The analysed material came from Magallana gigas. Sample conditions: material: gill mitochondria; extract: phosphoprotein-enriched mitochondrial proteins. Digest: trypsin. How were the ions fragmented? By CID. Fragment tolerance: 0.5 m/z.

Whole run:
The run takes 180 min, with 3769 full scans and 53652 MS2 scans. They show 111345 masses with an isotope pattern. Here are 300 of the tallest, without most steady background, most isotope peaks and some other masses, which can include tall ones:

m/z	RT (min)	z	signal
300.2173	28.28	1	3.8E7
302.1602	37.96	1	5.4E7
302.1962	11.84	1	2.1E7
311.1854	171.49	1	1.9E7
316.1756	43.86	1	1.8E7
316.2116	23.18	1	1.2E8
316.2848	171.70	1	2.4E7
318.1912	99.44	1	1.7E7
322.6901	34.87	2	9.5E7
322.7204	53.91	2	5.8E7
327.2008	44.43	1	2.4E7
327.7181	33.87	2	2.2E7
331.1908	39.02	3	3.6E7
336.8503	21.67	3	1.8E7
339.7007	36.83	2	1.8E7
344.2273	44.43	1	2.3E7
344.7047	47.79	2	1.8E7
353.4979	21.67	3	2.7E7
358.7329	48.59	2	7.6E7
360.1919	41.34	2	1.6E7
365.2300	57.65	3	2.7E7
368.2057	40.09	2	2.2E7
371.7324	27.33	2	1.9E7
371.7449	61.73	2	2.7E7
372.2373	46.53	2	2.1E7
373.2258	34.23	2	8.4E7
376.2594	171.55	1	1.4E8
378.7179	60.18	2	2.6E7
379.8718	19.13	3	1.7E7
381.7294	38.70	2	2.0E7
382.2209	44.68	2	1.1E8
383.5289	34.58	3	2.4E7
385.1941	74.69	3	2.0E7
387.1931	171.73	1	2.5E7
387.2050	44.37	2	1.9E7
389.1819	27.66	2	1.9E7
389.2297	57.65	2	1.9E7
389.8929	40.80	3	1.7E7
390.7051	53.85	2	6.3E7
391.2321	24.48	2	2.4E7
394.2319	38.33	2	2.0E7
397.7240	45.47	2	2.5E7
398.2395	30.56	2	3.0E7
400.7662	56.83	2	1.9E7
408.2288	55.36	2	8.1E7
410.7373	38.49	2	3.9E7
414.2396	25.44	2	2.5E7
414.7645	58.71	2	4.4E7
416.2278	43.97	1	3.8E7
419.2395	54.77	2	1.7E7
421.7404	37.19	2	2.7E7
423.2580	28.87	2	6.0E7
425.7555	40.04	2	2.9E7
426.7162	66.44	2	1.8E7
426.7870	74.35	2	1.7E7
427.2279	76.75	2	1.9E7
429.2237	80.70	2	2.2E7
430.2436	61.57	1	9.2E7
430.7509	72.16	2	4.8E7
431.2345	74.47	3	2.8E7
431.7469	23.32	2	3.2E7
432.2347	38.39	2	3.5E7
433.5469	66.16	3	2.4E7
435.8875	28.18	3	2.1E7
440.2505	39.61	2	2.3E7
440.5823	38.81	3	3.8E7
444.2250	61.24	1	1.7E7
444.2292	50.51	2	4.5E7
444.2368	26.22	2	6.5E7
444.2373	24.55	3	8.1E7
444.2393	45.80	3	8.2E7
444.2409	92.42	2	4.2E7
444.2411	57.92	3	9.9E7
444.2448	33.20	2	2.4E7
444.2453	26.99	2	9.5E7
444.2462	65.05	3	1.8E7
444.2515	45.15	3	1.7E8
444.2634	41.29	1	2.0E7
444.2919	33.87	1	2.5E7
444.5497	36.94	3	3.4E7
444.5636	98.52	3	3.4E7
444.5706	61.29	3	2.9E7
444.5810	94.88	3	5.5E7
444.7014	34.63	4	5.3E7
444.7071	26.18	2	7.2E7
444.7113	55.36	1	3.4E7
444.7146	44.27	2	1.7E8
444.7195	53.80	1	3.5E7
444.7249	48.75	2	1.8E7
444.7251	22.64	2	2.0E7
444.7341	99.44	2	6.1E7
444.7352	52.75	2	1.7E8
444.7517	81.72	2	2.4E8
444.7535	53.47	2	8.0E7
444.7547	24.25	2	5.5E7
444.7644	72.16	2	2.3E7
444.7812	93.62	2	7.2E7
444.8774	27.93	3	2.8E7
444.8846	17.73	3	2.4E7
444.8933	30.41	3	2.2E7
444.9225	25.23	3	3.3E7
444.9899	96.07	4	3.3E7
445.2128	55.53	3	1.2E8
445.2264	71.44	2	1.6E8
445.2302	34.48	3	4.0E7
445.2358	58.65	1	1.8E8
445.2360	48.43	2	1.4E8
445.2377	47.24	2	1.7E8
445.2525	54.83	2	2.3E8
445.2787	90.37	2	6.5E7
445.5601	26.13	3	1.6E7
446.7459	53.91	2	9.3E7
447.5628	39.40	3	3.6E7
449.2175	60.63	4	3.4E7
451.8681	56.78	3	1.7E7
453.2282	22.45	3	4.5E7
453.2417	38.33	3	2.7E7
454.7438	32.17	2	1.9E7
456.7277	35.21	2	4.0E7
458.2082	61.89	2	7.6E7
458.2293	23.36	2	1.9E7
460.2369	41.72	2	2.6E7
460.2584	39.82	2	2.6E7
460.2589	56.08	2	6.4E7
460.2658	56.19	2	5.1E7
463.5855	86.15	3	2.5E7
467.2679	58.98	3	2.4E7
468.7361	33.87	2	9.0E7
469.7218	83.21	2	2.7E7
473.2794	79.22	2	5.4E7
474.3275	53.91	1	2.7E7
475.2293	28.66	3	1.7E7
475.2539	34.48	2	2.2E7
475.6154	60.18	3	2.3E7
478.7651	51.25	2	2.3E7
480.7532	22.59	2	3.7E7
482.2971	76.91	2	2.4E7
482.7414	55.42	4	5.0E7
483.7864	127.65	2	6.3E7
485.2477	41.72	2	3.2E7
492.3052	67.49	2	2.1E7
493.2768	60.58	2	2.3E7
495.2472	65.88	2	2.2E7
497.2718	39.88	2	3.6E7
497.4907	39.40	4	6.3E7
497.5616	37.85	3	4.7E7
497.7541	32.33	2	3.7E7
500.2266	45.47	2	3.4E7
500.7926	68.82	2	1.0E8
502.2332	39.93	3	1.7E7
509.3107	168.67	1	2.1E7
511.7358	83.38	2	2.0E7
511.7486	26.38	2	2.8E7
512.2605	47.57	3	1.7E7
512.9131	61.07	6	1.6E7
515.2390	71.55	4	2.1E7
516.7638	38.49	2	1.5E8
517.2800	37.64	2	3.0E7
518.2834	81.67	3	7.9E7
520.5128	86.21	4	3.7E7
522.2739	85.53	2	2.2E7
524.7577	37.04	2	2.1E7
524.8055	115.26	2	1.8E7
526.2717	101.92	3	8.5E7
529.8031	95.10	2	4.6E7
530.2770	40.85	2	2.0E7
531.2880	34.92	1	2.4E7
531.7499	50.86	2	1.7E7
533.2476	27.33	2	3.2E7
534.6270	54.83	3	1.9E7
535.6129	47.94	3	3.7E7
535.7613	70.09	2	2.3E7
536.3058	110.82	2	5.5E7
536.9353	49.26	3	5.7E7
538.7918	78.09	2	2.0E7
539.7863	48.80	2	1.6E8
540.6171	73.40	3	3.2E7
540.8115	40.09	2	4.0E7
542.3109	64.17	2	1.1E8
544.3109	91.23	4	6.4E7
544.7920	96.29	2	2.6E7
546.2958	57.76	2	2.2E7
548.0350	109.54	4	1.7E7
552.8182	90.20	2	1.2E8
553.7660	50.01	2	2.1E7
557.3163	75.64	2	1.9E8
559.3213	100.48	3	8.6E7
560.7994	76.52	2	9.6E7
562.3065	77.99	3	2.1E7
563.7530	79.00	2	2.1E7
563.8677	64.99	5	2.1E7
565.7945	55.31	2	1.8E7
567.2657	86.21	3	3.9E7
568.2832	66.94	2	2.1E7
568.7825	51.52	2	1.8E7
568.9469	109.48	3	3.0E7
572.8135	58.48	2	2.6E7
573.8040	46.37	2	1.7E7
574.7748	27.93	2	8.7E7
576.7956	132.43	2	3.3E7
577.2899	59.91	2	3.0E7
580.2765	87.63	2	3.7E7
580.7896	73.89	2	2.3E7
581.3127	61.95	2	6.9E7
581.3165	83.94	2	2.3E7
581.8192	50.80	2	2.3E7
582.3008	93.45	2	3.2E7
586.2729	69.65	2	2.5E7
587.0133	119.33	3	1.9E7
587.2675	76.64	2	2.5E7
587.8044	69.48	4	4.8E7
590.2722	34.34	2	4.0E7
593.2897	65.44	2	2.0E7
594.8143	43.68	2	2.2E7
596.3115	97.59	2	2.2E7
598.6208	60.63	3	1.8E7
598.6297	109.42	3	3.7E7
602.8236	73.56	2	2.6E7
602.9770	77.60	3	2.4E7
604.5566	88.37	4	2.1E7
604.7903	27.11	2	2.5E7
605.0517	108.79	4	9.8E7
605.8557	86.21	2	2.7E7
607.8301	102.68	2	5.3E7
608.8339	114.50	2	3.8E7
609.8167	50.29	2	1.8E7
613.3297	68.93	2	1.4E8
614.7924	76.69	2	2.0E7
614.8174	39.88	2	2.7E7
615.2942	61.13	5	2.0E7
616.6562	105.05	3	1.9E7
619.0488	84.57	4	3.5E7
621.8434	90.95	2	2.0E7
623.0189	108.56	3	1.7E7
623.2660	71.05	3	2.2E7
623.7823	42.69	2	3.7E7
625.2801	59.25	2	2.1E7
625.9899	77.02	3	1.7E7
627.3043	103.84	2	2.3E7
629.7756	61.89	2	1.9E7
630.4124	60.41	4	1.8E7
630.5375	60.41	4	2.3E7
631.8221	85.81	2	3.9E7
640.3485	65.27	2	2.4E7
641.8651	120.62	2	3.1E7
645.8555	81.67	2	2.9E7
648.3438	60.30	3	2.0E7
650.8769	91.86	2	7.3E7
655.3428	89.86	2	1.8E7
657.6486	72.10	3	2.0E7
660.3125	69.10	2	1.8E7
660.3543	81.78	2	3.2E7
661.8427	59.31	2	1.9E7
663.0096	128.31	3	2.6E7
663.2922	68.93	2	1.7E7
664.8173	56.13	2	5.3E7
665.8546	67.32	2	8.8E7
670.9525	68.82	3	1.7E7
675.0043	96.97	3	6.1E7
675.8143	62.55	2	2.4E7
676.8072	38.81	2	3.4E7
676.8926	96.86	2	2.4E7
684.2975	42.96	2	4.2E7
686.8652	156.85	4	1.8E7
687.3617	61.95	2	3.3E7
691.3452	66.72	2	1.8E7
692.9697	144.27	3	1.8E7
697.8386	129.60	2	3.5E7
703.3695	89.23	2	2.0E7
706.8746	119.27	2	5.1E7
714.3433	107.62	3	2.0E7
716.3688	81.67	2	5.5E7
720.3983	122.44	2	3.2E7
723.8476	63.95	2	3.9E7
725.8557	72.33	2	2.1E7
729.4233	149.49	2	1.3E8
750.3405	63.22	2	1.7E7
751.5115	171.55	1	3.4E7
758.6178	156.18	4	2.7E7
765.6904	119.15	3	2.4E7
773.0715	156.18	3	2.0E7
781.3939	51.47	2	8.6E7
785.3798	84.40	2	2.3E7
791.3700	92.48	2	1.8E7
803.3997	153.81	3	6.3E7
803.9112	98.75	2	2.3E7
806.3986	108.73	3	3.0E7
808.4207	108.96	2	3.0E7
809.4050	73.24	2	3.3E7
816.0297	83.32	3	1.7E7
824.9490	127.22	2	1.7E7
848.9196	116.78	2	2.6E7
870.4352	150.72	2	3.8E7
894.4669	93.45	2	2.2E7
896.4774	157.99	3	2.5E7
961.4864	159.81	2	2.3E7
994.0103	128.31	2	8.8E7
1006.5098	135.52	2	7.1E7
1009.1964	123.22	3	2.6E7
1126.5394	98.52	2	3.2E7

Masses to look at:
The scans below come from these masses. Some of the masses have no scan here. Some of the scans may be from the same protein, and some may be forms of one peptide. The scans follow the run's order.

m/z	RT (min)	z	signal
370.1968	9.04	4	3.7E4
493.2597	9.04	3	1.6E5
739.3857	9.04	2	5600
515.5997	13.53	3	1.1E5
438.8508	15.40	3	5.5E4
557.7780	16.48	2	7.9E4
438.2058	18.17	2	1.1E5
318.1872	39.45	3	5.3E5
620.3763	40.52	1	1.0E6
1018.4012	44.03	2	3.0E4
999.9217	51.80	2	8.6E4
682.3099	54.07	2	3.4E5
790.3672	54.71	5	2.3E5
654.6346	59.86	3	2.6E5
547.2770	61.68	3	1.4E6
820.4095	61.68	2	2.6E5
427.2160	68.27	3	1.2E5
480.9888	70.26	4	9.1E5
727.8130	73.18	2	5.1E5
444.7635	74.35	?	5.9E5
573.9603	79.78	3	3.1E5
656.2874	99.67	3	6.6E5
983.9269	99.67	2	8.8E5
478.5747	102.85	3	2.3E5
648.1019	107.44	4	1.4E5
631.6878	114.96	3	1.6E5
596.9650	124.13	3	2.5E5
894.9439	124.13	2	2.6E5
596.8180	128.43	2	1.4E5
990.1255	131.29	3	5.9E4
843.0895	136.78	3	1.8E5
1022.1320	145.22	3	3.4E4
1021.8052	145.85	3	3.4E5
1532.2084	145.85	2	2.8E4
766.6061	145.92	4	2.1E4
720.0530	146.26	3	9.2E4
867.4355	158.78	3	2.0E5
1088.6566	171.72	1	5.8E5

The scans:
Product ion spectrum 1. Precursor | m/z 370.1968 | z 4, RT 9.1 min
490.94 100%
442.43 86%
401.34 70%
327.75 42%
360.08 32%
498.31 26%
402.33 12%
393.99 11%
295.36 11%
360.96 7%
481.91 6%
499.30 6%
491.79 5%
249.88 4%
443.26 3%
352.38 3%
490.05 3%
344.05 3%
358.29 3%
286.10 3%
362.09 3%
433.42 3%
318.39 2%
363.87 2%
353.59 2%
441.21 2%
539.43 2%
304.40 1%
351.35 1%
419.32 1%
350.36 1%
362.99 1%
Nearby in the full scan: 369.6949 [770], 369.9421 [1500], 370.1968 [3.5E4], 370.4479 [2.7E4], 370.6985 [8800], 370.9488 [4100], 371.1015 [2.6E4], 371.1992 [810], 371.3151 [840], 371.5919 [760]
Plausible peptides: {"SKKEDTPPPPPER": "90%"}
Annotated peaks: 401.34 -> y3 | 498.31 -> y4 | 393.99 -> b7++ | 442.43 -> b8++ | 490.94 -> b9++ | 327.75 -> b9+++ | 360.08 -> b10+++ | 402.33 -> y3 13C | 499.30 -> y4 13C

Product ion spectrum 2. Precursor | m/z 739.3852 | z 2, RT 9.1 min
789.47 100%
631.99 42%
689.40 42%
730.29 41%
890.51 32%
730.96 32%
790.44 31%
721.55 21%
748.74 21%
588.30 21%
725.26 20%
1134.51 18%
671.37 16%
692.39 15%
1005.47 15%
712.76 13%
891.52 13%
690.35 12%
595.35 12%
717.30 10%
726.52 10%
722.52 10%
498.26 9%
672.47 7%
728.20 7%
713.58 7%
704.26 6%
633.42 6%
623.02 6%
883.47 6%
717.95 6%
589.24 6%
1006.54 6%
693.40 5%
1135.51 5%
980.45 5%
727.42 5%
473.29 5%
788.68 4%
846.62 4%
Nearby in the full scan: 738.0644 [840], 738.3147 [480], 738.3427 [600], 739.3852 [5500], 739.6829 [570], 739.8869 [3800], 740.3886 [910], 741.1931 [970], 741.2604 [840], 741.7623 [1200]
Plausible peptides: {"SKKEDTPPPPPER": "99%"}
Annotated peaks: 498.26 -> y4 | 595.35 -> y5 | 692.39 -> y6 | 789.47 -> y7 | 890.51 -> y8 | 1005.47 -> y9 | 1134.51 -> y10 | 631.99 -> y11++ | 473.29 -> b4 | 588.30 -> b5 | 689.40 -> b6 | 883.47 -> b8 | 980.45 -> b9 | 671.37 -> b6-H2O | 730.29 -> prec-H2O++ | 589.24 -> b5 13C | 690.35 -> b6 13C | 693.40 -> y6 13C | 790.44 -> y7 13C | 891.52 -> y8 13C | 1006.54 -> y9 13C | 1135.51 -> y10 13C

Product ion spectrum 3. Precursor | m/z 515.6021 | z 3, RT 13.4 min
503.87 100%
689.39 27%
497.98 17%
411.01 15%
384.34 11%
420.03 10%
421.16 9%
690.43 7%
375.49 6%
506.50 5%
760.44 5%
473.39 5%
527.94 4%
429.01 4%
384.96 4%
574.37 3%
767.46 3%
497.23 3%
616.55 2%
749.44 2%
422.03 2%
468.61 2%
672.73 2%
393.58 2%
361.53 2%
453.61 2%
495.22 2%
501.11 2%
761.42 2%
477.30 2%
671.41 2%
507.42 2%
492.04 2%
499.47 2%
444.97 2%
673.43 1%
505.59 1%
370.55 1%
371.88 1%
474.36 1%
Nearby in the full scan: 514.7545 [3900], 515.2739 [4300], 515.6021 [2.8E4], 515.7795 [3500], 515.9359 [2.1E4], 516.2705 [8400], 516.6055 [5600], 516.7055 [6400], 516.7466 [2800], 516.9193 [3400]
Plausible peptides: {"EALKQNTADTPQTK": "90%"}
Annotated peaks: 473.39 -> y4 | 574.37 -> y5 | 689.39 -> y6 | 760.44 -> y7 | 616.55 -> y11++ | 429.01 -> b8++ | 767.46 -> b7-H2O | 384.34 -> b7-H2O++ | 420.03 -> b8-H2O++ | 474.36 -> y4 13C | 690.43 -> y6 13C | 761.42 -> y7 13C

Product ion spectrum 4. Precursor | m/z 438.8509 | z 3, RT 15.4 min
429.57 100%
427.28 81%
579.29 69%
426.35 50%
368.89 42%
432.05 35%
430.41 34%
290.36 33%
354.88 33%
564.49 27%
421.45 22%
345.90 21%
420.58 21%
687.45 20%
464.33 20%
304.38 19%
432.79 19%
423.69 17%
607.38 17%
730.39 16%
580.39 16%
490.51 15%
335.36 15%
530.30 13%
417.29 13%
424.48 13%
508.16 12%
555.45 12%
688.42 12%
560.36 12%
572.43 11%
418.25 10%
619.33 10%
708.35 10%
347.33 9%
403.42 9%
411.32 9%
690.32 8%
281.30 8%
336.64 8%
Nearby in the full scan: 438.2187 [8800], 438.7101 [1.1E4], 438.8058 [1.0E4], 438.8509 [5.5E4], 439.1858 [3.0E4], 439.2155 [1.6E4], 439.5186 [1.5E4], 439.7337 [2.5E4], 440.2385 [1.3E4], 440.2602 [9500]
Plausible peptides: {"GPHTDVEDEC[+57.0215]R": "99%"}
Annotated peaks: 335.36 -> y2 | 464.33 -> y3 | 579.29 -> y4 | 290.36 -> y4++ | 708.35 -> y5 | 354.88 -> y5++ | 508.16 -> b5 | 607.38 -> b6 | 304.38 -> b6++ | 368.89 -> b7++ | 426.35 -> b8++ | 580.39 -> y4 13C

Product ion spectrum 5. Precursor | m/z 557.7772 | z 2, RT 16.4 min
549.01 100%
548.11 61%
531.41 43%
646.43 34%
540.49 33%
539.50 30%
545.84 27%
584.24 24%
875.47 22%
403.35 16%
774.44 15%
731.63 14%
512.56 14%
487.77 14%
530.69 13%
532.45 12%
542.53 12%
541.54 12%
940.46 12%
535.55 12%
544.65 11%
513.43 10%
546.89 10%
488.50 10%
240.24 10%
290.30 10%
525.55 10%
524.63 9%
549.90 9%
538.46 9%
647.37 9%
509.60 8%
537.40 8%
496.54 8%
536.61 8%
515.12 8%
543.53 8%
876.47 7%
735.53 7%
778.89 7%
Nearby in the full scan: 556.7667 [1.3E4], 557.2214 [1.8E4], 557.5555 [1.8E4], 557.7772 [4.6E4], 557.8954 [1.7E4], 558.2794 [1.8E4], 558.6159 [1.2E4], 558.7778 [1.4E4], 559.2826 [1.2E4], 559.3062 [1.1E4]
Plausible peptides: {"[-17.0265]-QKTQDQIDR": "99%"}
Annotated peaks: 290.30 -> y2 | 403.35 -> y3 | 531.41 -> y4 | 646.43 -> y5 | 774.44 -> y6 | 875.47 -> y7 | 240.24 -> b2 | 584.24 -> b5 | 940.46 -> b8 | 549.01 -> prec-H2O++ | 532.45 -> y4 13C | 647.37 -> y5 13C | 876.47 -> y7 13C

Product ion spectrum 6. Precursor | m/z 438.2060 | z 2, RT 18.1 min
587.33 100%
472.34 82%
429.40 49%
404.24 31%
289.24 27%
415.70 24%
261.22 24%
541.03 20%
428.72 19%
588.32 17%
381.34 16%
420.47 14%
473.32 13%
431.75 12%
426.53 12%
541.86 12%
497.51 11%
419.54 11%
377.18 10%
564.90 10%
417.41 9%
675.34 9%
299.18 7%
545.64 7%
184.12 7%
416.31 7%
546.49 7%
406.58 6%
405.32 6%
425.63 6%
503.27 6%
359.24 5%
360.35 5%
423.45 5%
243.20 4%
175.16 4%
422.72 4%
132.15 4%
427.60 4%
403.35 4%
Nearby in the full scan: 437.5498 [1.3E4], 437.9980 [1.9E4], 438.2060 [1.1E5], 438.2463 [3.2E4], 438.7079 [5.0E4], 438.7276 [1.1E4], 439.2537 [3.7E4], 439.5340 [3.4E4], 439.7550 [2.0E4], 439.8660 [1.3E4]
Plausible peptides: {"QC[+57.0215]DPTVR": "80%"}
Annotated peaks: 175.16 -> y1 | 472.34 -> y4 | 587.33 -> y5 | 289.24 -> b2 | 404.24 -> b3 | 261.22 -> a2 | 429.40 -> prec-H2O++ | 405.32 -> b3 13C | 473.32 -> y4 13C | 588.32 -> y5 13C

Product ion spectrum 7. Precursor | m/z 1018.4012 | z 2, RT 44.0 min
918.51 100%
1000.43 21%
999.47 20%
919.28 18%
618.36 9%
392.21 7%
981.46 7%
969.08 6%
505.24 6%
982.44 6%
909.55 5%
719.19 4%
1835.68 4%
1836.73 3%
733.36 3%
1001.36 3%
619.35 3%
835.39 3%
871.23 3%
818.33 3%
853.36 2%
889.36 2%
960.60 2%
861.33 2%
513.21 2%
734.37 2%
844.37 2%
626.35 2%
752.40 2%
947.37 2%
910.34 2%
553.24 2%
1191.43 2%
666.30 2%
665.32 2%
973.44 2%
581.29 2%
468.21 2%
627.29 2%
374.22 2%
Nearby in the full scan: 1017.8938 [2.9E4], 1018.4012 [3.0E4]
Plausible peptides: {"AQPDSDDDEDEVEENEAK as its M+1 isotope": "90%"}
Annotated peaks: 719.19 -> y6 | 818.33 -> y7 | 947.37 -> y8 | 1835.68 -> y16 | 918.51 -> y16++ | 844.37 -> b8 | 973.44 -> b9 | 1836.73 -> y16 13C

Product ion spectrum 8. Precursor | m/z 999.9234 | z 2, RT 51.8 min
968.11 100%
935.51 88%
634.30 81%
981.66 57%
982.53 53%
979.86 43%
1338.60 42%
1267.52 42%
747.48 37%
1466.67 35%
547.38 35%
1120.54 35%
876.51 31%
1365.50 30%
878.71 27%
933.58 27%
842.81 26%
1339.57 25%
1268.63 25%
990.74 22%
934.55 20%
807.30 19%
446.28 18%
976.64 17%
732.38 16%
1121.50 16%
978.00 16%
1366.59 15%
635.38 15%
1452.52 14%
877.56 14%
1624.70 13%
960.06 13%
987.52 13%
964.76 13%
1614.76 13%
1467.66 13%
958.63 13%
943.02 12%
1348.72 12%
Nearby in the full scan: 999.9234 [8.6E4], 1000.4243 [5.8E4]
Plausible peptides: {"NEAAM[+15.9949]QAM[+15.9949]DEELSTAEAR": "99%"}
Annotated peaks: 446.28 -> y4 | 547.38 -> y5 | 634.30 -> y6 | 747.48 -> y7 | 876.51 -> y8 | 1120.54 -> y10 | 1267.52 -> y11 | 1338.60 -> y12 | 1466.67 -> y13 | 807.30 -> y14++ | 842.81 -> y15++ | 878.71 -> y16++ | 943.02 -> y17++ | 732.38 -> b7 | 1365.50 -> b12 | 1452.52 -> b13 | 1624.70 -> b15 | 987.52 -> y9-H2O | 990.74 -> prec-H2O++ | 635.38 -> y6 13C | 877.56 -> y8 13C | 1121.50 -> y10 13C | 1268.63 -> y11 13C | 1339.57 -> y12 13C | 1366.59 -> b12 13C | 1467.66 -> y13 13C

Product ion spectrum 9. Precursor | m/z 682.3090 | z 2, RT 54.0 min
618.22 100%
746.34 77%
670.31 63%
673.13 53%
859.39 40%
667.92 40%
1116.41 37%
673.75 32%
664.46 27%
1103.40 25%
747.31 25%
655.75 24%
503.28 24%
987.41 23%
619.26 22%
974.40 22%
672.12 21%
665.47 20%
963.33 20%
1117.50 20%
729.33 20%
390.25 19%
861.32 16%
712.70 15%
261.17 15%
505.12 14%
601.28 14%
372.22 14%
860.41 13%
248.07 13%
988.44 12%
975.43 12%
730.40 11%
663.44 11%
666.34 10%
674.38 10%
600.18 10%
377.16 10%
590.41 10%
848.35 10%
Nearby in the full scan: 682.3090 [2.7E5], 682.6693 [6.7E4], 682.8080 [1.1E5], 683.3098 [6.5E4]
Plausible peptides: {"SC[+57.0215]EQLQDLENK": "99%"}
Annotated peaks: 261.17 -> y2 | 390.25 -> y3 | 503.28 -> y4 | 746.34 -> y6 | 859.39 -> y7 | 987.41 -> y8 | 1116.41 -> y9 | 248.07 -> b2 | 377.16 -> b3 | 505.12 -> b4 | 861.32 -> b7 | 974.40 -> b8 | 1103.40 -> b9 | 372.22 -> y3-H2O | 600.18 -> b5-H2O | 601.28 -> y5-NH3 or b5-NH3 | 618.22 -> y5 or b5 | 729.33 -> y6-NH3 or b6-NH3 | 673.13 -> prec-H2O++ | 747.31 -> y6 13C | 860.41 -> y7 13C | 975.43 -> b8 13C | 988.44 -> y8 13C | 1117.50 -> y9 13C

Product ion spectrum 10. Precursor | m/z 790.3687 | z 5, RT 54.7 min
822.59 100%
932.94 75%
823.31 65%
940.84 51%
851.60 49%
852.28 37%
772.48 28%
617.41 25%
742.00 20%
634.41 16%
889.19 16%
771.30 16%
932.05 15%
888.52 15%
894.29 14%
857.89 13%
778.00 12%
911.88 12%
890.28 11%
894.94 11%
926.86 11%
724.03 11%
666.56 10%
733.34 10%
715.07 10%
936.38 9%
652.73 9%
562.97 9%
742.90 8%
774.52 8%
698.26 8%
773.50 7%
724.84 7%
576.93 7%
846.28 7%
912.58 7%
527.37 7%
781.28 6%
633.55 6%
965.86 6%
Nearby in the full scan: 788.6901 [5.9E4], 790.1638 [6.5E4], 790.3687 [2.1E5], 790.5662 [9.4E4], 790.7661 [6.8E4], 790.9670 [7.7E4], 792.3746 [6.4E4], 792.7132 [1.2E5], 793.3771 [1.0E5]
Plausible peptides: {"TSDSEEKM[+15.9949]EVDQSPPEAGDNKVEKPSQGALDQTVER as its M+1 isotope": "25%"}
Annotated peaks: 822.59 -> y23+++ | 851.60 -> y24+++ | 932.94 -> y26+++ | 527.37 -> b9++ | 576.93 -> b10++ | 634.41 -> b11++ | 698.26 -> b12++ | 742.00 -> b13++ | 715.07 -> y13++ or y20+++

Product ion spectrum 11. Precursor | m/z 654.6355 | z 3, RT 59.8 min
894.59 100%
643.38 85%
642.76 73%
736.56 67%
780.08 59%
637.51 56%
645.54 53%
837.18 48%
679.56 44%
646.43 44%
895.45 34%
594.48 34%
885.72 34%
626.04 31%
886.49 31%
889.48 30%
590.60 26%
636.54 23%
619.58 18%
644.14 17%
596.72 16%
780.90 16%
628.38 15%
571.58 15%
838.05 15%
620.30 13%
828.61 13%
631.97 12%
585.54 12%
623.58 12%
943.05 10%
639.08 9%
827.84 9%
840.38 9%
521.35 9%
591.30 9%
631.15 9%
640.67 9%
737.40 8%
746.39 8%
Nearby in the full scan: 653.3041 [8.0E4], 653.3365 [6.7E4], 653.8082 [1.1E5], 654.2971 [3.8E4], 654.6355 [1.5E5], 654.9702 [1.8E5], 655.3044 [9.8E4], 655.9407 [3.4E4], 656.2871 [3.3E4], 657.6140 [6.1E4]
Plausible peptides: {"SSDNSNGLFTEEHQQLR": "90%"}
Annotated peaks: 594.48 -> y9++ | 679.56 -> y11++ | 736.56 -> y12++ | 780.08 -> y13++ | 837.18 -> y14++ | 894.59 -> y15++ or b16++

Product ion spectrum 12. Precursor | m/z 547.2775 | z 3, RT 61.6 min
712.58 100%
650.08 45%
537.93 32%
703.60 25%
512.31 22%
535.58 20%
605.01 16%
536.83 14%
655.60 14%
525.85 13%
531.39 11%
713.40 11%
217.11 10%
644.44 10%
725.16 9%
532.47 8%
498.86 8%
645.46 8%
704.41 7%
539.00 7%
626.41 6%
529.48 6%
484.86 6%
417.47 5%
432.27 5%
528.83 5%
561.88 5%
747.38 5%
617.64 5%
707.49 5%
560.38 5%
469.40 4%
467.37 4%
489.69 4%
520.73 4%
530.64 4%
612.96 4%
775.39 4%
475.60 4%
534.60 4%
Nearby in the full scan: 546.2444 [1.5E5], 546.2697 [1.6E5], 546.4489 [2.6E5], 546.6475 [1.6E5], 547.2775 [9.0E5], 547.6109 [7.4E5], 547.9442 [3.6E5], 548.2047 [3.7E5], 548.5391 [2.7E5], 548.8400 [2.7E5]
Plausible peptides: {"SENTGSKEYIDGLVK": "99%"}
Annotated peaks: 531.39 -> y5 | 644.44 -> y6 | 605.01 -> y11++ | 655.60 -> y12++ | 712.58 -> y13++ | 217.11 -> b2 | 432.27 -> b4 | 417.47 -> b8++ | 498.86 -> b9++ | 612.96 -> b11++ | 747.38 -> b14++ | 626.41 -> y6-H2O | 703.60 -> y13-H2O++

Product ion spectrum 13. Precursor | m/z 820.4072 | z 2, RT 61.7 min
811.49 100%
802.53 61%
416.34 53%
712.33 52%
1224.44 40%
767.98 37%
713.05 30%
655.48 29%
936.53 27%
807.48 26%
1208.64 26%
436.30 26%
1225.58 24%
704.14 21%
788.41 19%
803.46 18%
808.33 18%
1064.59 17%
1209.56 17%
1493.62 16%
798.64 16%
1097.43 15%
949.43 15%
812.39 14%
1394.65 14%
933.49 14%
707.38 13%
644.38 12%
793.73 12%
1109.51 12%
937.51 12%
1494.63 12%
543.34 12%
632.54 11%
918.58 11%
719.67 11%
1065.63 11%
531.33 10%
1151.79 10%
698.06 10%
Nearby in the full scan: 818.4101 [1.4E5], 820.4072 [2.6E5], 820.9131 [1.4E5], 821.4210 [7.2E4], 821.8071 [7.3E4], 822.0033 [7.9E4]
Same neutral mass as scan 12, in a different charge state and at about the same time. Recurring here: scan 12's y5, y6, y12++ and y13++.
Plausible peptides: {"SENTGSKEYIDGLVK": "90%"}
Annotated peaks: 416.34 -> y4 | 531.33 -> y5 | 644.38 -> y6 | 807.48 -> y7 | 936.53 -> y8 | 1064.59 -> y9 | 1208.64 -> y11 | 655.48 -> y12++ | 712.33 -> y13++ | 1109.51 -> b10 | 1224.44 -> b11 | 1394.65 -> b13 | 698.06 -> b13++ | 1493.62 -> b14 | 767.98 -> y14-H2O++ | 811.49 -> prec-H2O++ | 808.33 -> y7 13C | 937.51 -> y8 13C | 1065.63 -> y9 13C | 1209.56 -> y11 13C | 1225.58 -> b11 13C | 1494.63 -> b14 13C

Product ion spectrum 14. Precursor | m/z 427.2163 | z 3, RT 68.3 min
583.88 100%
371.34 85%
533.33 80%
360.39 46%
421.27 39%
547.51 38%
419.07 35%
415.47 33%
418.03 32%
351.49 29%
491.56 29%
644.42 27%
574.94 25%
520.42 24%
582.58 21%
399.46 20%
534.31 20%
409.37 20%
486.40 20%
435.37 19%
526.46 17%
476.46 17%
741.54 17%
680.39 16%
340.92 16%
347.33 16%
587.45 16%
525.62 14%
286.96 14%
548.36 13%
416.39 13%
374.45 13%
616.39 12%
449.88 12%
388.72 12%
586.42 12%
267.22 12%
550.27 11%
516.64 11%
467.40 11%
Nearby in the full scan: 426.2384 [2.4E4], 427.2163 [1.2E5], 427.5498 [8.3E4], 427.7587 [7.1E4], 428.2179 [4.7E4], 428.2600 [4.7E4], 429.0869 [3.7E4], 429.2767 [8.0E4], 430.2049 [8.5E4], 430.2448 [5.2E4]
Plausible peptides: {"IDHFSFGETVK": "99%"}
Annotated peaks: 347.33 -> y3 | 476.46 -> y4 | 533.33 -> y5 | 267.22 -> y5++ | 680.39 -> y6 | 340.92 -> y6++ | 526.46 -> y9++ | 583.88 -> y10++ | 374.45 -> b6++ | 467.40 -> b8++ | 421.27 -> prec-H2O+++ | 534.31 -> y5 13C

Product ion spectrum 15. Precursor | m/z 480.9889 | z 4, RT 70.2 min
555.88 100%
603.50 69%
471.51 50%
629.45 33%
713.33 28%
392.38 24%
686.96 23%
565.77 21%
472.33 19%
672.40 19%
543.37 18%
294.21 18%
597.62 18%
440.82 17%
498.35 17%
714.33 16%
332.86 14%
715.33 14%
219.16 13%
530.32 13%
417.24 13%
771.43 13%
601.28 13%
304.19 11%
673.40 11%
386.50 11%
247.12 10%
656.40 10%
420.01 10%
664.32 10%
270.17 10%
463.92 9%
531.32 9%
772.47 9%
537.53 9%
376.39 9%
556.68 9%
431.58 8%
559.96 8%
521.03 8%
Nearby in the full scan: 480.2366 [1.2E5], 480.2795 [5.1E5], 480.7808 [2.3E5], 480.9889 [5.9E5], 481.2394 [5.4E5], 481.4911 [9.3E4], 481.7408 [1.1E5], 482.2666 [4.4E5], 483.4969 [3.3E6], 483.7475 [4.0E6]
Plausible peptides: {"IIHGQDFDDESIKEFK": "99%"}
Annotated peaks: 294.21 -> y2 | 376.39 -> y6++ | 440.82 -> y7++ | 498.35 -> y8++ | 555.88 -> y9++ | 686.96 -> y11++ | 603.50 -> y15+++ | 463.92 -> b8++ | 521.03 -> b9++ | 629.45 -> y10++ or b11++ | 664.32 -> y5 or b6

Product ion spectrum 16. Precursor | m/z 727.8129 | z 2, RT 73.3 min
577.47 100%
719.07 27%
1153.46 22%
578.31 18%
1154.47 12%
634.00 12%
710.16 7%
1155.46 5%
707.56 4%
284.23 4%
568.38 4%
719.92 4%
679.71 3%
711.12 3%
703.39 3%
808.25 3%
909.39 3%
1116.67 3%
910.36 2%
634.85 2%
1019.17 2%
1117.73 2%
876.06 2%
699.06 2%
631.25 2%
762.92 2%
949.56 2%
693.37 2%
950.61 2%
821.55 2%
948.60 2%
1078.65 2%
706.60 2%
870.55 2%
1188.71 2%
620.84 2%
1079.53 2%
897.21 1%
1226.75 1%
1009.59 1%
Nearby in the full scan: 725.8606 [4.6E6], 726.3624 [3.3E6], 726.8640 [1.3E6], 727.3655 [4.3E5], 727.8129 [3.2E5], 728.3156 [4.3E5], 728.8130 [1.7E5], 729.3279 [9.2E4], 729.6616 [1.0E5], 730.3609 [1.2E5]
Plausible peptides: {"TSIPFTDDC[+57.0215]QDR": "99%"}
Annotated peaks: 693.37 -> y5 | 808.25 -> y6 | 909.39 -> y7 | 1153.46 -> y9 | 577.47 -> y9++ | 634.00 -> y10++ | 568.38 -> y9-H2O++ | 284.23 -> b3-H2O | 719.07 -> prec-H2O++ | 1154.47 -> y9 13C

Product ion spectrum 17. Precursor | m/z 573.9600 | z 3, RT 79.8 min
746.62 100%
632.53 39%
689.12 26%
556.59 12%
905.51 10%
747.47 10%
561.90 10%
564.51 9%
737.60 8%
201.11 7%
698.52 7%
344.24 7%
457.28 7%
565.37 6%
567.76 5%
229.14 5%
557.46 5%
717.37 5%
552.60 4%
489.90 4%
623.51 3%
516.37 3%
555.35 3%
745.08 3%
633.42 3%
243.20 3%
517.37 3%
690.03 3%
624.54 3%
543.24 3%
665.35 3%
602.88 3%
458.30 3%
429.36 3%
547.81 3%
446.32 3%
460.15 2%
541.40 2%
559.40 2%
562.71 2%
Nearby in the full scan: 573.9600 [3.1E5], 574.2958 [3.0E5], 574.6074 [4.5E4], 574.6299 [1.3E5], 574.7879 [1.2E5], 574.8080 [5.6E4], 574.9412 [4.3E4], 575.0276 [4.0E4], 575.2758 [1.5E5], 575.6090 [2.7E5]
Plausible peptides: {"MPIMLRSSNC[+57.0215]VLNGK": "65%"}
Annotated peaks: 446.32 -> y8++ | 489.90 -> y9++ | 567.76 -> y10++ | 746.62 -> y13++ | 229.14 -> b2 | 201.11 -> a2

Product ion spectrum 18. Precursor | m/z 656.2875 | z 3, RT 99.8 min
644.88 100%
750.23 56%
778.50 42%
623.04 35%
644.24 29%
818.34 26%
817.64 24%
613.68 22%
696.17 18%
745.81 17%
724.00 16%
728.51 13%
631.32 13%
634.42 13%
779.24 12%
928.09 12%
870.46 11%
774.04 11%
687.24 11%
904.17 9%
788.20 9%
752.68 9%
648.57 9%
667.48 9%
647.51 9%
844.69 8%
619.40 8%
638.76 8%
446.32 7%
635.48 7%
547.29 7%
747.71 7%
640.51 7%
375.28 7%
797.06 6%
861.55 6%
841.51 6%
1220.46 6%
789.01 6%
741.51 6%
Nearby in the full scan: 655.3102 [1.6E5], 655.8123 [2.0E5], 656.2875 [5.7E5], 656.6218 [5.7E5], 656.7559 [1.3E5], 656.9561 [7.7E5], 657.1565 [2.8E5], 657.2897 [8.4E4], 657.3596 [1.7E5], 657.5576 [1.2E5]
Compared with scan 8, this peptide measures about 31.99 Da lighter. The peaks in common include that scan's y4, y5 and y6.
Plausible peptides: {"NEAAMQAMDEELSTAEAR": "90%"}
Annotated peaks: 375.28 -> y3 | 446.32 -> y4 | 547.29 -> y5 | 634.42 -> y6 | 1220.46 -> b11 | 667.48 -> b12++ | 797.06 -> b15++ | 861.55 -> b16++

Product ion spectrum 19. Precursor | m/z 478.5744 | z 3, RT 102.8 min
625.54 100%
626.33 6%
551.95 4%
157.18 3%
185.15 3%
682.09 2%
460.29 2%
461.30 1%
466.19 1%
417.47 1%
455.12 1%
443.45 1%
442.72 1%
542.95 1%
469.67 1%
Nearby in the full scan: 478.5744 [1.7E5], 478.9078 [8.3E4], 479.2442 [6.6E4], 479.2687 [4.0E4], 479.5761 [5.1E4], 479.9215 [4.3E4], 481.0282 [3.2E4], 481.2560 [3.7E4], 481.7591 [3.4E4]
Plausible peptides: {"ALFEWAYDYKK": "90%"}
Annotated peaks: 551.95 -> y8++ | 625.54 -> y9++ | 682.09 -> y10++ | 185.15 -> b2 | 157.18 -> a2

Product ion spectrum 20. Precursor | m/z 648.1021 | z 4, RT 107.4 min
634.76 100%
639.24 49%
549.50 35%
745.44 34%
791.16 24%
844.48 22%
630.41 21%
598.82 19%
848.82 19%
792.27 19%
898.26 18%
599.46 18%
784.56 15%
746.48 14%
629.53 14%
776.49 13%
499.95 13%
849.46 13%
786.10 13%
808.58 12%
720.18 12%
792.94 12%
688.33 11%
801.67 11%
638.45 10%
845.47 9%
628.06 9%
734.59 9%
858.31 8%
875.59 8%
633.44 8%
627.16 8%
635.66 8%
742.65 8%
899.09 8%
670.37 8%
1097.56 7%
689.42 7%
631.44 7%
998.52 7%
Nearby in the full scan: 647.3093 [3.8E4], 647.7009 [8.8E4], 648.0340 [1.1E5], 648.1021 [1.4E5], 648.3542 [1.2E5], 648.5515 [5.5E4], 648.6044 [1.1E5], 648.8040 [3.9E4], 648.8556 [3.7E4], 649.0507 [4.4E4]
Plausible peptides: {"EAVVHGVNESEVTHIIVSTQLISK": "90%"}
Annotated peaks: 776.49 -> y7 | 875.59 -> y8 | 670.37 -> y12++ | 720.18 -> y13++ | 784.56 -> y14++ | 633.44 -> y17+++ | 801.67 -> b15++ | 634.76 -> b18+++

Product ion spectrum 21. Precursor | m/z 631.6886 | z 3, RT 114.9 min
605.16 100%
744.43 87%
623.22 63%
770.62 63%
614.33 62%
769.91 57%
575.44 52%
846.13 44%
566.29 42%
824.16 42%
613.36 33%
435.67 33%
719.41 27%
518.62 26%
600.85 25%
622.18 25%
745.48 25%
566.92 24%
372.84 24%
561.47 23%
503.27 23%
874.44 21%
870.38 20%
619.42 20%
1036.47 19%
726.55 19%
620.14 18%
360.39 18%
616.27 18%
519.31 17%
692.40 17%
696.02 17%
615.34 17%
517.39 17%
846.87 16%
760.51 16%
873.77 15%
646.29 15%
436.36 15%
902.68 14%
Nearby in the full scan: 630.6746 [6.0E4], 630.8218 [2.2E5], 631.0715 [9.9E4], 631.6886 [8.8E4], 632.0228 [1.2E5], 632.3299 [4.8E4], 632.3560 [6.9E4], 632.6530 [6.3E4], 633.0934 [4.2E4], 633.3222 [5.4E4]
Plausible peptides: {"FVFQAVKDTILQENLK": "90%"}
Annotated peaks: 503.27 -> y4 | 744.43 -> y6 | 372.84 -> y6++ | 824.16 -> y14++ | 692.40 -> b6 | 1036.47 -> b9 | 575.44 -> b10++ | 696.02 -> b12++ | 760.51 -> b13++ | 874.44 -> b15++ | 566.29 -> b10-H2O++ | 745.48 -> y6 13C

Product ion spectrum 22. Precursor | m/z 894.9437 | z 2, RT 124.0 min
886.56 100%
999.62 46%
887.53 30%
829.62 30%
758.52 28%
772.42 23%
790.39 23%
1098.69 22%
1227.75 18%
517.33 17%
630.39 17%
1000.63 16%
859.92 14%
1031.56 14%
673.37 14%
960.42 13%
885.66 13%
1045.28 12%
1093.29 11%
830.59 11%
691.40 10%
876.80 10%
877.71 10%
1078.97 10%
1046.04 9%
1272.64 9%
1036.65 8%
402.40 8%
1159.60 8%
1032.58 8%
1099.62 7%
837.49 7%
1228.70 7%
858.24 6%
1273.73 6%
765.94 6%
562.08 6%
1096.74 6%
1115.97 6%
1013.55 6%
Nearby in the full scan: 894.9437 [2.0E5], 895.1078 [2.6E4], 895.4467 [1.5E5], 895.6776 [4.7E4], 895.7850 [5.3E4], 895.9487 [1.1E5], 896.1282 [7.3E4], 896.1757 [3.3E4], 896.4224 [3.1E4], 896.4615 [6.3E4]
Plausible peptides: {"SMEDVEVIGAQIDNLR": "99%"}
Annotated peaks: 402.40 -> y3 | 517.33 -> y4 | 630.39 -> y5 | 758.52 -> y6 | 829.62 -> y7 | 886.56 -> y8 | 999.62 -> y9 | 1098.69 -> y10 | 1227.75 -> y11 | 691.40 -> b6 | 790.39 -> b7 | 960.42 -> b9 | 1031.56 -> b10 | 1159.60 -> b11 | 1272.64 -> b12 | 673.37 -> b6-H2O | 772.42 -> b7-H2O | 1013.55 -> b10-H2O | 830.59 -> y7 13C | 887.53 -> y8 13C | 1000.63 -> y9 13C | 1032.58 -> b10 13C | 1099.62 -> y10 13C | 1228.70 -> y11 13C | 1273.73 -> b12 13C

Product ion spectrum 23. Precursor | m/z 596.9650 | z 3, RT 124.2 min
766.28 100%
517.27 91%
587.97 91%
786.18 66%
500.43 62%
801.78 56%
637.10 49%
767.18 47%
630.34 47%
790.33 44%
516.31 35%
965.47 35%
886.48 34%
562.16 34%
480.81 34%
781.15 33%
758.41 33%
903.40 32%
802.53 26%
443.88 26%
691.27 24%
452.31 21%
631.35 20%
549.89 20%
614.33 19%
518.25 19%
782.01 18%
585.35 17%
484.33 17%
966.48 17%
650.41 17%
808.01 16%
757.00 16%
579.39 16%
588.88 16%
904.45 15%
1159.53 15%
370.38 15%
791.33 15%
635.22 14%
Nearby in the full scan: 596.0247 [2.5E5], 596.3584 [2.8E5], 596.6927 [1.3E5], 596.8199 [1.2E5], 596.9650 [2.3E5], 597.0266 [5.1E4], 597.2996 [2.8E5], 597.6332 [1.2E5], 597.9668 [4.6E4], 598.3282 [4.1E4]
The same neutral mass as scan 22, at another charge and at about the same time. The peaks in common include that scan's b6, b7, b11, y4, y5, y6 and y8.
Plausible peptides: {"SMEDVEVIGAQIDNLR": "99%"}
Annotated peaks: 517.27 -> y4 | 630.34 -> y5 | 758.41 -> y6 | 886.48 -> y8 | 443.88 -> y8++ | 500.43 -> y9++ | 549.89 -> y10++ | 614.33 -> y11++ | 786.18 -> y14++ | 562.16 -> b5 | 691.27 -> b6 | 790.33 -> b7 | 903.40 -> b8 | 452.31 -> b8++ | 480.81 -> b9++ | 516.31 -> b10++ | 1159.53 -> b11 | 637.10 -> b12++ | 808.01 -> b15++ | 518.25 -> y4 13C | 631.35 -> y5 13C | 791.33 -> b7 13C | 904.45 -> b8 13C

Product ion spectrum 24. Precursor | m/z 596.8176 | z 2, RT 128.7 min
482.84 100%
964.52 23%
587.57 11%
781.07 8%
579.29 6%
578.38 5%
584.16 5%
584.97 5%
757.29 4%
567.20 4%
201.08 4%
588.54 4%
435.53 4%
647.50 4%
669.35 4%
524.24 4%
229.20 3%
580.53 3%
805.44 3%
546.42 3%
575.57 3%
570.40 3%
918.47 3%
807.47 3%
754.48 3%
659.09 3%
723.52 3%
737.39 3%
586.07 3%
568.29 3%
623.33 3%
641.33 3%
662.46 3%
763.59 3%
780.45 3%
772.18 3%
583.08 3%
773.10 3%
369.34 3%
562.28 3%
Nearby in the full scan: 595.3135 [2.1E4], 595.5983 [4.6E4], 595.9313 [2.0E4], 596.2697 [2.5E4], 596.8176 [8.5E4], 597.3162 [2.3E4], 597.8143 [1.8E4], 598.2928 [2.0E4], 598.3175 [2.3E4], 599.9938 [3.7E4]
Plausible peptides: {"DIPLMVFETK": "90%"}
Annotated peaks: 524.24 -> y4 | 623.33 -> y5 | 754.48 -> y6 | 964.52 -> y8 | 482.84 -> y8++ | 229.20 -> b2 | 570.40 -> b5 | 669.35 -> b6 | 737.39 -> y6-NH3 | 201.08 -> a2 | 587.57 -> prec-H2O++

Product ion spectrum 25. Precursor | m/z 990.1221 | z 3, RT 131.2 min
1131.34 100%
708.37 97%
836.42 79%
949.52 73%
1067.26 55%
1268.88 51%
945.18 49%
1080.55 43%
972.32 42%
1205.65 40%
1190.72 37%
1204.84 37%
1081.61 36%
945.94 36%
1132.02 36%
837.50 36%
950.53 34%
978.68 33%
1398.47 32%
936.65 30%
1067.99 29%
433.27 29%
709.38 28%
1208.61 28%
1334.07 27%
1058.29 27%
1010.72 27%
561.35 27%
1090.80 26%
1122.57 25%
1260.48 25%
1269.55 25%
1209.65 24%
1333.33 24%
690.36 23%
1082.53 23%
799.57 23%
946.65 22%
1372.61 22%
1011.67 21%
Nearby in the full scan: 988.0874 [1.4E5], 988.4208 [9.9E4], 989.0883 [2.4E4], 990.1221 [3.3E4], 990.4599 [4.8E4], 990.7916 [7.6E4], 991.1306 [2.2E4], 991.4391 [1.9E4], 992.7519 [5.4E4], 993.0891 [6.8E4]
Plausible peptides: {"VPQDHVIGEEGMGFTYQMLQFQEER": "90%"}
Annotated peaks: 433.27 -> y3 | 561.35 -> y4 | 708.37 -> y5 | 836.42 -> y6 | 949.52 -> y7 | 1080.55 -> y8 | 1208.61 -> y9 | 1090.80 -> y18++ | 799.57 -> b15++ | 945.18 -> b17++ | 1010.72 -> b18++ | 1067.26 -> b19++ | 1131.34 -> b20++ | 1204.84 -> b21++ | 1268.88 -> b22++ | 1333.33 -> b23++ | 690.36 -> y5-H2O | 1058.29 -> b19-H2O++ | 709.38 -> y5 13C | 837.50 -> y6 13C | 950.53 -> y7 13C | 1081.61 -> y8 13C | 1209.65 -> y9 13C

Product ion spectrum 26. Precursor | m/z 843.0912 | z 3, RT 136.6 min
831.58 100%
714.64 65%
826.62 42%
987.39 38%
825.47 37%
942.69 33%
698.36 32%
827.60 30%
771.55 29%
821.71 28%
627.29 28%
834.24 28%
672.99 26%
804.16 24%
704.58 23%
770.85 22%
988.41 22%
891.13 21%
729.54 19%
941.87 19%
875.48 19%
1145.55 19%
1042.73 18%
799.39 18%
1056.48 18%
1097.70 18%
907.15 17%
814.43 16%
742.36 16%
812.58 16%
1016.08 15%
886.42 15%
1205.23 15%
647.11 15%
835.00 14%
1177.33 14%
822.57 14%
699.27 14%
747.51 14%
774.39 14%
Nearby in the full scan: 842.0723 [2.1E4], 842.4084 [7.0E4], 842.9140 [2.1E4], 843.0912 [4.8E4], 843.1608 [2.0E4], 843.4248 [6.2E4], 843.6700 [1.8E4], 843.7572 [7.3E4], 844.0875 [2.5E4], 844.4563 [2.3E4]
Plausible peptides: {"LYGAAATVQPLDNLITSTADYC[+71.0371]R": "35%"}
Annotated peaks: 627.29 -> y4 | 698.36 -> y5 | 799.39 -> y6 | 886.42 -> y7 | 987.39 -> y8 | 891.13 -> y15++ | 1097.70 -> y20++ | 747.51 -> b8 | 875.48 -> b9 | 714.64 -> b14++ | 821.71 -> b16++ | 1177.33 -> b22++ | 812.58 -> b16-H2O++ | 699.27 -> y5 13C | 988.41 -> y8 13C

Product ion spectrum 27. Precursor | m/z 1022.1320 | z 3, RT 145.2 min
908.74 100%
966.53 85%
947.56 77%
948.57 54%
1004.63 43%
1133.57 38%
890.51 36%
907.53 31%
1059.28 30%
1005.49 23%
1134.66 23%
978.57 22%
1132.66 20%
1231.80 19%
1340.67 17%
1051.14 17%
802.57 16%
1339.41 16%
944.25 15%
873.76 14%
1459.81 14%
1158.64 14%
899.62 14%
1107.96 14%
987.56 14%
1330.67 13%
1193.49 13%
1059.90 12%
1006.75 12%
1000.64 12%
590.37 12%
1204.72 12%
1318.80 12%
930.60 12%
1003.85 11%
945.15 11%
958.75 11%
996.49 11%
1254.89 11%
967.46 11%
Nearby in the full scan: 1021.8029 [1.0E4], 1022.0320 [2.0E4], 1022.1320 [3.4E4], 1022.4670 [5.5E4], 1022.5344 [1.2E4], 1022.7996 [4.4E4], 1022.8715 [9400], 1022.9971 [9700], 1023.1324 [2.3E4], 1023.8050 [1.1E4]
Plausible peptides: {"VSEIEN[+0.9840]EFNNYDQYNAWGPIYQEIK": "25%", "VSEIENEFNN[+0.9840]YDQYNAWGPIYQEIK": "25%", "VSEIENEFN[+0.9840]NYDQYNAWGPIYQEIK": "20%", "VSEIENEFNNYDQ[+0.9840]YNAWGPIYQEIK": "10%"}
Annotated peaks under the best match: 890.51 -> y7 | 947.56 -> y8 | 1133.57 -> y9 | 1204.72 -> y10 | 802.57 -> b7 | 1340.67 -> b11 | 873.76 -> b14++ | 966.53 -> b16++ | 1059.90 -> b17++ | 1193.49 -> b20++ | 1459.81 -> b24++ | 1318.80 -> y11 or y21++ | 948.57 -> y8 13C | 1134.66 -> y9 13C

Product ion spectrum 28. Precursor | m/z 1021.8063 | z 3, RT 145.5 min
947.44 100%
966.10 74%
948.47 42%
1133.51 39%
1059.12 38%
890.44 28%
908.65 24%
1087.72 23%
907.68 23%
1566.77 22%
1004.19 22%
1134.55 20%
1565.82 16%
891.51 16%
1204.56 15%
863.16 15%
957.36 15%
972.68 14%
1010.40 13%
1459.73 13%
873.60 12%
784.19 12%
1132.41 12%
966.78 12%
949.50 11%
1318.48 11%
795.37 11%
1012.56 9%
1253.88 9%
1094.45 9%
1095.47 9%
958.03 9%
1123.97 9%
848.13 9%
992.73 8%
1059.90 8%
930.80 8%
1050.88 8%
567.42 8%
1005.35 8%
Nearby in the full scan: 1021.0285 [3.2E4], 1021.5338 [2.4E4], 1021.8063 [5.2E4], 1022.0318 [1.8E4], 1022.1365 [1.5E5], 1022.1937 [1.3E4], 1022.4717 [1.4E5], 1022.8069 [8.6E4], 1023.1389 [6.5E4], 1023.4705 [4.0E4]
Plausible peptides: {"VSEIENEFNNYDQYNAWGPIYQEIK": "90%"}
Annotated peaks: 890.44 -> y7 | 947.44 -> y8 | 1133.51 -> y9 | 567.42 -> y9++ | 1204.56 -> y10 | 863.16 -> y14++ | 1132.41 -> y18++ | 1253.88 -> y20++ | 873.60 -> b14++ | 930.80 -> b15++ | 966.10 -> b16++ | 1059.12 -> b17++ | 1087.72 -> b18++ | 784.19 -> b7-NH3 | 1318.48 -> y21++ or y11 | 891.51 -> y7 13C | 948.47 -> y8 13C | 1134.55 -> y9 13C

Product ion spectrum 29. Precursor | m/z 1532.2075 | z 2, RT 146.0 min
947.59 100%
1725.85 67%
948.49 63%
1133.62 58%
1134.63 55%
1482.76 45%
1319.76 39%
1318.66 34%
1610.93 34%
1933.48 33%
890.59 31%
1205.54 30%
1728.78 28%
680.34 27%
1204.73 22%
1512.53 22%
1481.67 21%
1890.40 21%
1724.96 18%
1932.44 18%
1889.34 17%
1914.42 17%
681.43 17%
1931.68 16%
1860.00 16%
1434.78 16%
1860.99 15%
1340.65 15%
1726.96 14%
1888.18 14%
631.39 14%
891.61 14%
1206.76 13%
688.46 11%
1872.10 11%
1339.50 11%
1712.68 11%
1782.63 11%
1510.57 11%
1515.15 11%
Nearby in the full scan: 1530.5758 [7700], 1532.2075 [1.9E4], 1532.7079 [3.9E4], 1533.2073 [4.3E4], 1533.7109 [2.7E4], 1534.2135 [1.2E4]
The same neutral mass as scan 28, at another charge. The peaks in common include that scan's y7, y8, y9 and y10.
Plausible peptides: {"VSEIENEFNNYDQYNAWGPIYQEIK": "90%"}
Annotated peaks: 680.34 -> y5 | 890.59 -> y7 | 947.59 -> y8 | 1133.62 -> y9 | 1204.73 -> y10 | 1318.66 -> y11 | 1481.67 -> y12 | 1724.96 -> y14 | 1888.18 -> y15 | 1482.76 -> y24++ | 1339.50 -> b11 | 1860.00 -> b15 | 1728.78 -> b14-NH3 | 891.61 -> y7 13C | 1860.99 -> b15 13C | 1889.34 -> y15 13C

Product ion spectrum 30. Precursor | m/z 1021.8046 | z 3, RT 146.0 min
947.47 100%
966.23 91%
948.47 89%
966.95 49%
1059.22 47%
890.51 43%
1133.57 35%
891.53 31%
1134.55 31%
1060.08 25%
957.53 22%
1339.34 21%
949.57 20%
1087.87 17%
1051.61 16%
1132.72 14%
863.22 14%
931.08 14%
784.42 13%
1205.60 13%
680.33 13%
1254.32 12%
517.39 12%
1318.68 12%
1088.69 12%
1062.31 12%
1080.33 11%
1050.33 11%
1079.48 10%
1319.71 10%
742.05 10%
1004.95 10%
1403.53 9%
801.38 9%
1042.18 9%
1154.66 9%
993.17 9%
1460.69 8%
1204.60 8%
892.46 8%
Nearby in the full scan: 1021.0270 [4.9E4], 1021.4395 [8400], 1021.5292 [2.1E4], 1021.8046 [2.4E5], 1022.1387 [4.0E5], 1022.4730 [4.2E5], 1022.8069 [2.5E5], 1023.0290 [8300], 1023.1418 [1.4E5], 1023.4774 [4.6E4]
The same precursor as scan 28. The peaks in common include scan 28's b16++, b17++, b18++, y7, y8, y9, y10 and y14++.
Plausible peptides: {"VSEIENEFNNYDQYNAWGPIYQEIK": "90%"}
Annotated peaks: 517.39 -> y4 | 680.33 -> y5 | 890.51 -> y7 | 947.47 -> y8 | 1133.57 -> y9 | 1204.60 -> y10 | 1318.68 -> y11 | 863.22 -> y14++ | 801.38 -> b7 | 966.23 -> b16++ | 1059.22 -> b17++ | 1087.87 -> b18++ | 784.42 -> b7-NH3 | 891.53 -> y7 13C | 1134.55 -> y9 13C | 1319.71 -> y11 13C

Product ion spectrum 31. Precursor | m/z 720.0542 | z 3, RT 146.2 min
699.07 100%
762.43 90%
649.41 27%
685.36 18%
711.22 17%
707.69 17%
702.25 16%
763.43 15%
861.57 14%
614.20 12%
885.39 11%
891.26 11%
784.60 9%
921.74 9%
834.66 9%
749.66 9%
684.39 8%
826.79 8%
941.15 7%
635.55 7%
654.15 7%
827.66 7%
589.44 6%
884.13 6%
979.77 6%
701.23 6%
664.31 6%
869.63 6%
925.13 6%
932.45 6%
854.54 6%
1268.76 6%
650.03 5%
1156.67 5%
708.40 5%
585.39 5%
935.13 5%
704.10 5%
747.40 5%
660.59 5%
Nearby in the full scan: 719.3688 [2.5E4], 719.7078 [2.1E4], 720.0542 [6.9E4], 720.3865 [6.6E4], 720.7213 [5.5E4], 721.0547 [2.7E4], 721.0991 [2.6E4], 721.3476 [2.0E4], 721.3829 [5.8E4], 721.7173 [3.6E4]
Plausible peptides: {"GDLSVLKPTLMAAVPMIMDR": "90%"}
Annotated peaks: 762.43 -> y6 | 861.57 -> y7 | 932.45 -> y8 | 585.39 -> b6 | 614.20 -> b12++ | 649.41 -> b13++ | 699.07 -> b14++ | 747.40 -> b15++ | 869.63 -> b17++ | 935.13 -> b18++ | 685.36 -> a7 | 763.43 -> y6 13C

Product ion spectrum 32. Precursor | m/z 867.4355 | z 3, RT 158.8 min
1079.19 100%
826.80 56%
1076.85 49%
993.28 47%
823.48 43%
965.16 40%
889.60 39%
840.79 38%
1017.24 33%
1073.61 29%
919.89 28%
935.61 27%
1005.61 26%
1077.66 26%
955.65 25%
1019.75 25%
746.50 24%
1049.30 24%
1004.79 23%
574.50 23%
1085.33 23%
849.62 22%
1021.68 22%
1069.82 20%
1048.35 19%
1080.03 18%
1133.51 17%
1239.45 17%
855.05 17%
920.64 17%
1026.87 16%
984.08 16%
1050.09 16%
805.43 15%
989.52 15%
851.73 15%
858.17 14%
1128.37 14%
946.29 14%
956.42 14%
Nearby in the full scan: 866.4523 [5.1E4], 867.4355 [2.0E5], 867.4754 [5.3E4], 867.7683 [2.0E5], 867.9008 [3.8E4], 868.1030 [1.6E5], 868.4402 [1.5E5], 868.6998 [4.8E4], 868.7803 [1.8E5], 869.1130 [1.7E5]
Plausible peptides: {"IYFGDNIPSMFMDPLITAAASAVR": "90%"}
Annotated peaks: 574.50 -> y6 | 746.50 -> y8 | 1069.82 -> y11 | 840.79 -> y16++ | 889.60 -> y17++ | 946.29 -> y18++ | 823.48 -> b7 | 920.64 -> b8 | 1085.33 -> b20++ | 955.65 -> y10-NH3 | 805.43 -> b7-H2O | 989.52 -> b9-H2O

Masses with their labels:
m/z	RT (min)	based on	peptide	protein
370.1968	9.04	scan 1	SKKEDTPPPPPER	protein-tyrosine-phosphatase (K1RCK0)
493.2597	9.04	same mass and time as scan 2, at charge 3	SKKEDTPPPPPER	protein-tyrosine-phosphatase (K1RCK0)
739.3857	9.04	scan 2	SKKEDTPPPPPER	protein-tyrosine-phosphatase (K1RCK0)
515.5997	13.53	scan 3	EALKQNTADTPQTK	Mitochondria-eating protein (K1S0J9)
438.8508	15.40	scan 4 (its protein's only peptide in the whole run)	GPHTDVEDEC[+57.0215]R	Solute carrier family 2, facilitated glucose transporter member 8 (K1QZW5) (rests on one peptide)
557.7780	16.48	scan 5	[-17.0265]-QKTQDQIDR	protein-tyrosine-phosphatase (K1RCK0)
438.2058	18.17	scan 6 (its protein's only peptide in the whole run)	QC[+57.0215]DPTVR (uncertain)	Uncharacterized protein (K1QHC4), if the peptide is right (rests on one peptide)
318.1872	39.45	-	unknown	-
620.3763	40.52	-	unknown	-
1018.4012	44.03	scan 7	AQPDSDDDEDEVEENEAK as its M+1 isotope	FERM domain-containing protein (A0A8W8HWX9)
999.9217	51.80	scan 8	NEAAM[+15.9949]QAM[+15.9949]DEELSTAEAR	protein-tyrosine-phosphatase (K1RCK0)
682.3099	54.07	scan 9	SC[+57.0215]EQLQDLENK	Mitochondria-eating protein (K1S0J9)
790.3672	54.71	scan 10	TSDSEEKM[+15.9949]EVDQSPPEAGDNKVEKPSQGALDQTVER as its M+1 isotope (only a guess)	Mitochondria-eating protein (K1S0J9), if the peptide is right
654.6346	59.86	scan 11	SSDNSNGLFTEEHQQLR	Acyl-CoA dehydrogenase 6 (A0A8W8N0W7)
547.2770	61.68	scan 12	SENTGSKEYIDGLVK	Glutaredoxin-related protein 5, mitochondrial (A0A8W8HXS3)
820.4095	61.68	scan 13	SENTGSKEYIDGLVK	Glutaredoxin-related protein 5, mitochondrial (A0A8W8HXS3)
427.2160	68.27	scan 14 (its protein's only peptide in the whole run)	IDHFSFGETVK	Endoplasmic reticulum-Golgi intermediate compartment protein 2 (A0A8W8NBF3) (rests on one peptide)
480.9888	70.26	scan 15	IIHGQDFDDESIKEFK	Guanine nucleotide-binding protein subunit alpha-12 (K1RBW4)
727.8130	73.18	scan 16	TSIPFTDDC[+57.0215]QDR	Alkylglycerone-phosphate synthase (K1QVW3)
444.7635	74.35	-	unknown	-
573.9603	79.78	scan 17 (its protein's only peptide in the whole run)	MPIMLRSSNC[+57.0215]VLNGK (uncertain)	DNA-directed RNA polymerase subunit beta (A0A8W8JK20), if the peptide is right (rests on one peptide)
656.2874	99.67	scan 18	NEAAMQAMDEELSTAEAR	protein-tyrosine-phosphatase (K1RCK0)
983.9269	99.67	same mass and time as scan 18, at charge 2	NEAAMQAMDEELSTAEAR	protein-tyrosine-phosphatase (K1RCK0)
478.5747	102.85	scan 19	ALFEWAYDYKK	long-chain-fatty-acid--CoA ligase (A0A8W8IL50)
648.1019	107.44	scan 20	EAVVHGVNESEVTHIIVSTQLISK	long-chain-fatty-acid--CoA ligase (A0A8W8IL50)
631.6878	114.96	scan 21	FVFQAVKDTILQENLK	Guanine nucleotide-binding protein subunit alpha-12 (K1RBW4)
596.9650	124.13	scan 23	SMEDVEVIGAQIDNLR	long-chain-fatty-acid--CoA ligase (A0A8W8IL50)
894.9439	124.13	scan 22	SMEDVEVIGAQIDNLR	long-chain-fatty-acid--CoA ligase (A0A8W8IL50)
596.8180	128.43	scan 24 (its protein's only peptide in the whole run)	DIPLMVFETK	TLDc domain-containing protein (A0A8W8M1T5) (rests on one peptide)
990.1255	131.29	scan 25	VPQDHVIGEEGMGFTYQMLQFQEER	Acyl-CoA dehydrogenase 6 (A0A8W8N0W7)
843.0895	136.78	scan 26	LYGAAATVQPLDNLITSTADYC[+71.0371]R (only a guess)	Acyl-CoA dehydrogenase 6 (A0A8W8N0W7), if the peptide is right
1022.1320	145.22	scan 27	VSEIEN[+0.9840]EFNNYDQYNAWGPIYQEIK (site uncertain)	protein-tyrosine-phosphatase (K1RCK0)
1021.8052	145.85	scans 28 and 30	VSEIENEFNNYDQYNAWGPIYQEIK	protein-tyrosine-phosphatase (K1RCK0)
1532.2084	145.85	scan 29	VSEIENEFNNYDQYNAWGPIYQEIK	protein-tyrosine-phosphatase (K1RCK0)
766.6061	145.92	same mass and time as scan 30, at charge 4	VSEIENEFNNYDQYNAWGPIYQEIK	protein-tyrosine-phosphatase (K1RCK0)
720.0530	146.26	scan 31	GDLSVLKPTLMAAVPMIMDR	long-chain-fatty-acid--CoA ligase (A0A8W8IL50)
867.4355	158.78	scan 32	IYFGDNIPSMFMDPLITAAASAVR	Band 7 domain-containing protein (A0A8W8J6N8)
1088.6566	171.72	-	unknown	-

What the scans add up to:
- Scans 1, 2, 5, 8, 18, 27, 28, 29 and 30: 4 peptides of protein-tyrosine-phosphatase (CGI_10025668, K1RCK0, Magallana gigas). These scans cover residues 2-44, 309-321 and 389-397 of its 443 residues.
- Scans 3 and 9: 2 peptides of Mitochondria-eating protein (CGI_10021277, K1S0J9, Magallana gigas). These scans cover residues 93-103 and 106-119 of its 270 residues. Scan 10 may belong here too.
- Scans 11 and 25: 2 peptides of Acyl-CoA dehydrogenase 6 (A0A8W8N0W7, Magallana gigas). These scans cover residues 37-53 and 261-285 of its 429 residues. Scan 26 may belong here too.
- Scans 15 and 21: 2 peptides of Guanine nucleotide-binding protein subunit alpha-12 (CGI_10020412, K1RBW4, Magallana gigas). These scans cover residues 51-66 and 331-346 of its 351 residues.
- Scans 19, 20, 22, 23 and 31: 4 peptides of long-chain-fatty-acid--CoA ligase (A0A8W8IL50, Magallana gigas). These scans cover residues 150-173, 209-224, 324-343 and 361-371 of its 672 residues.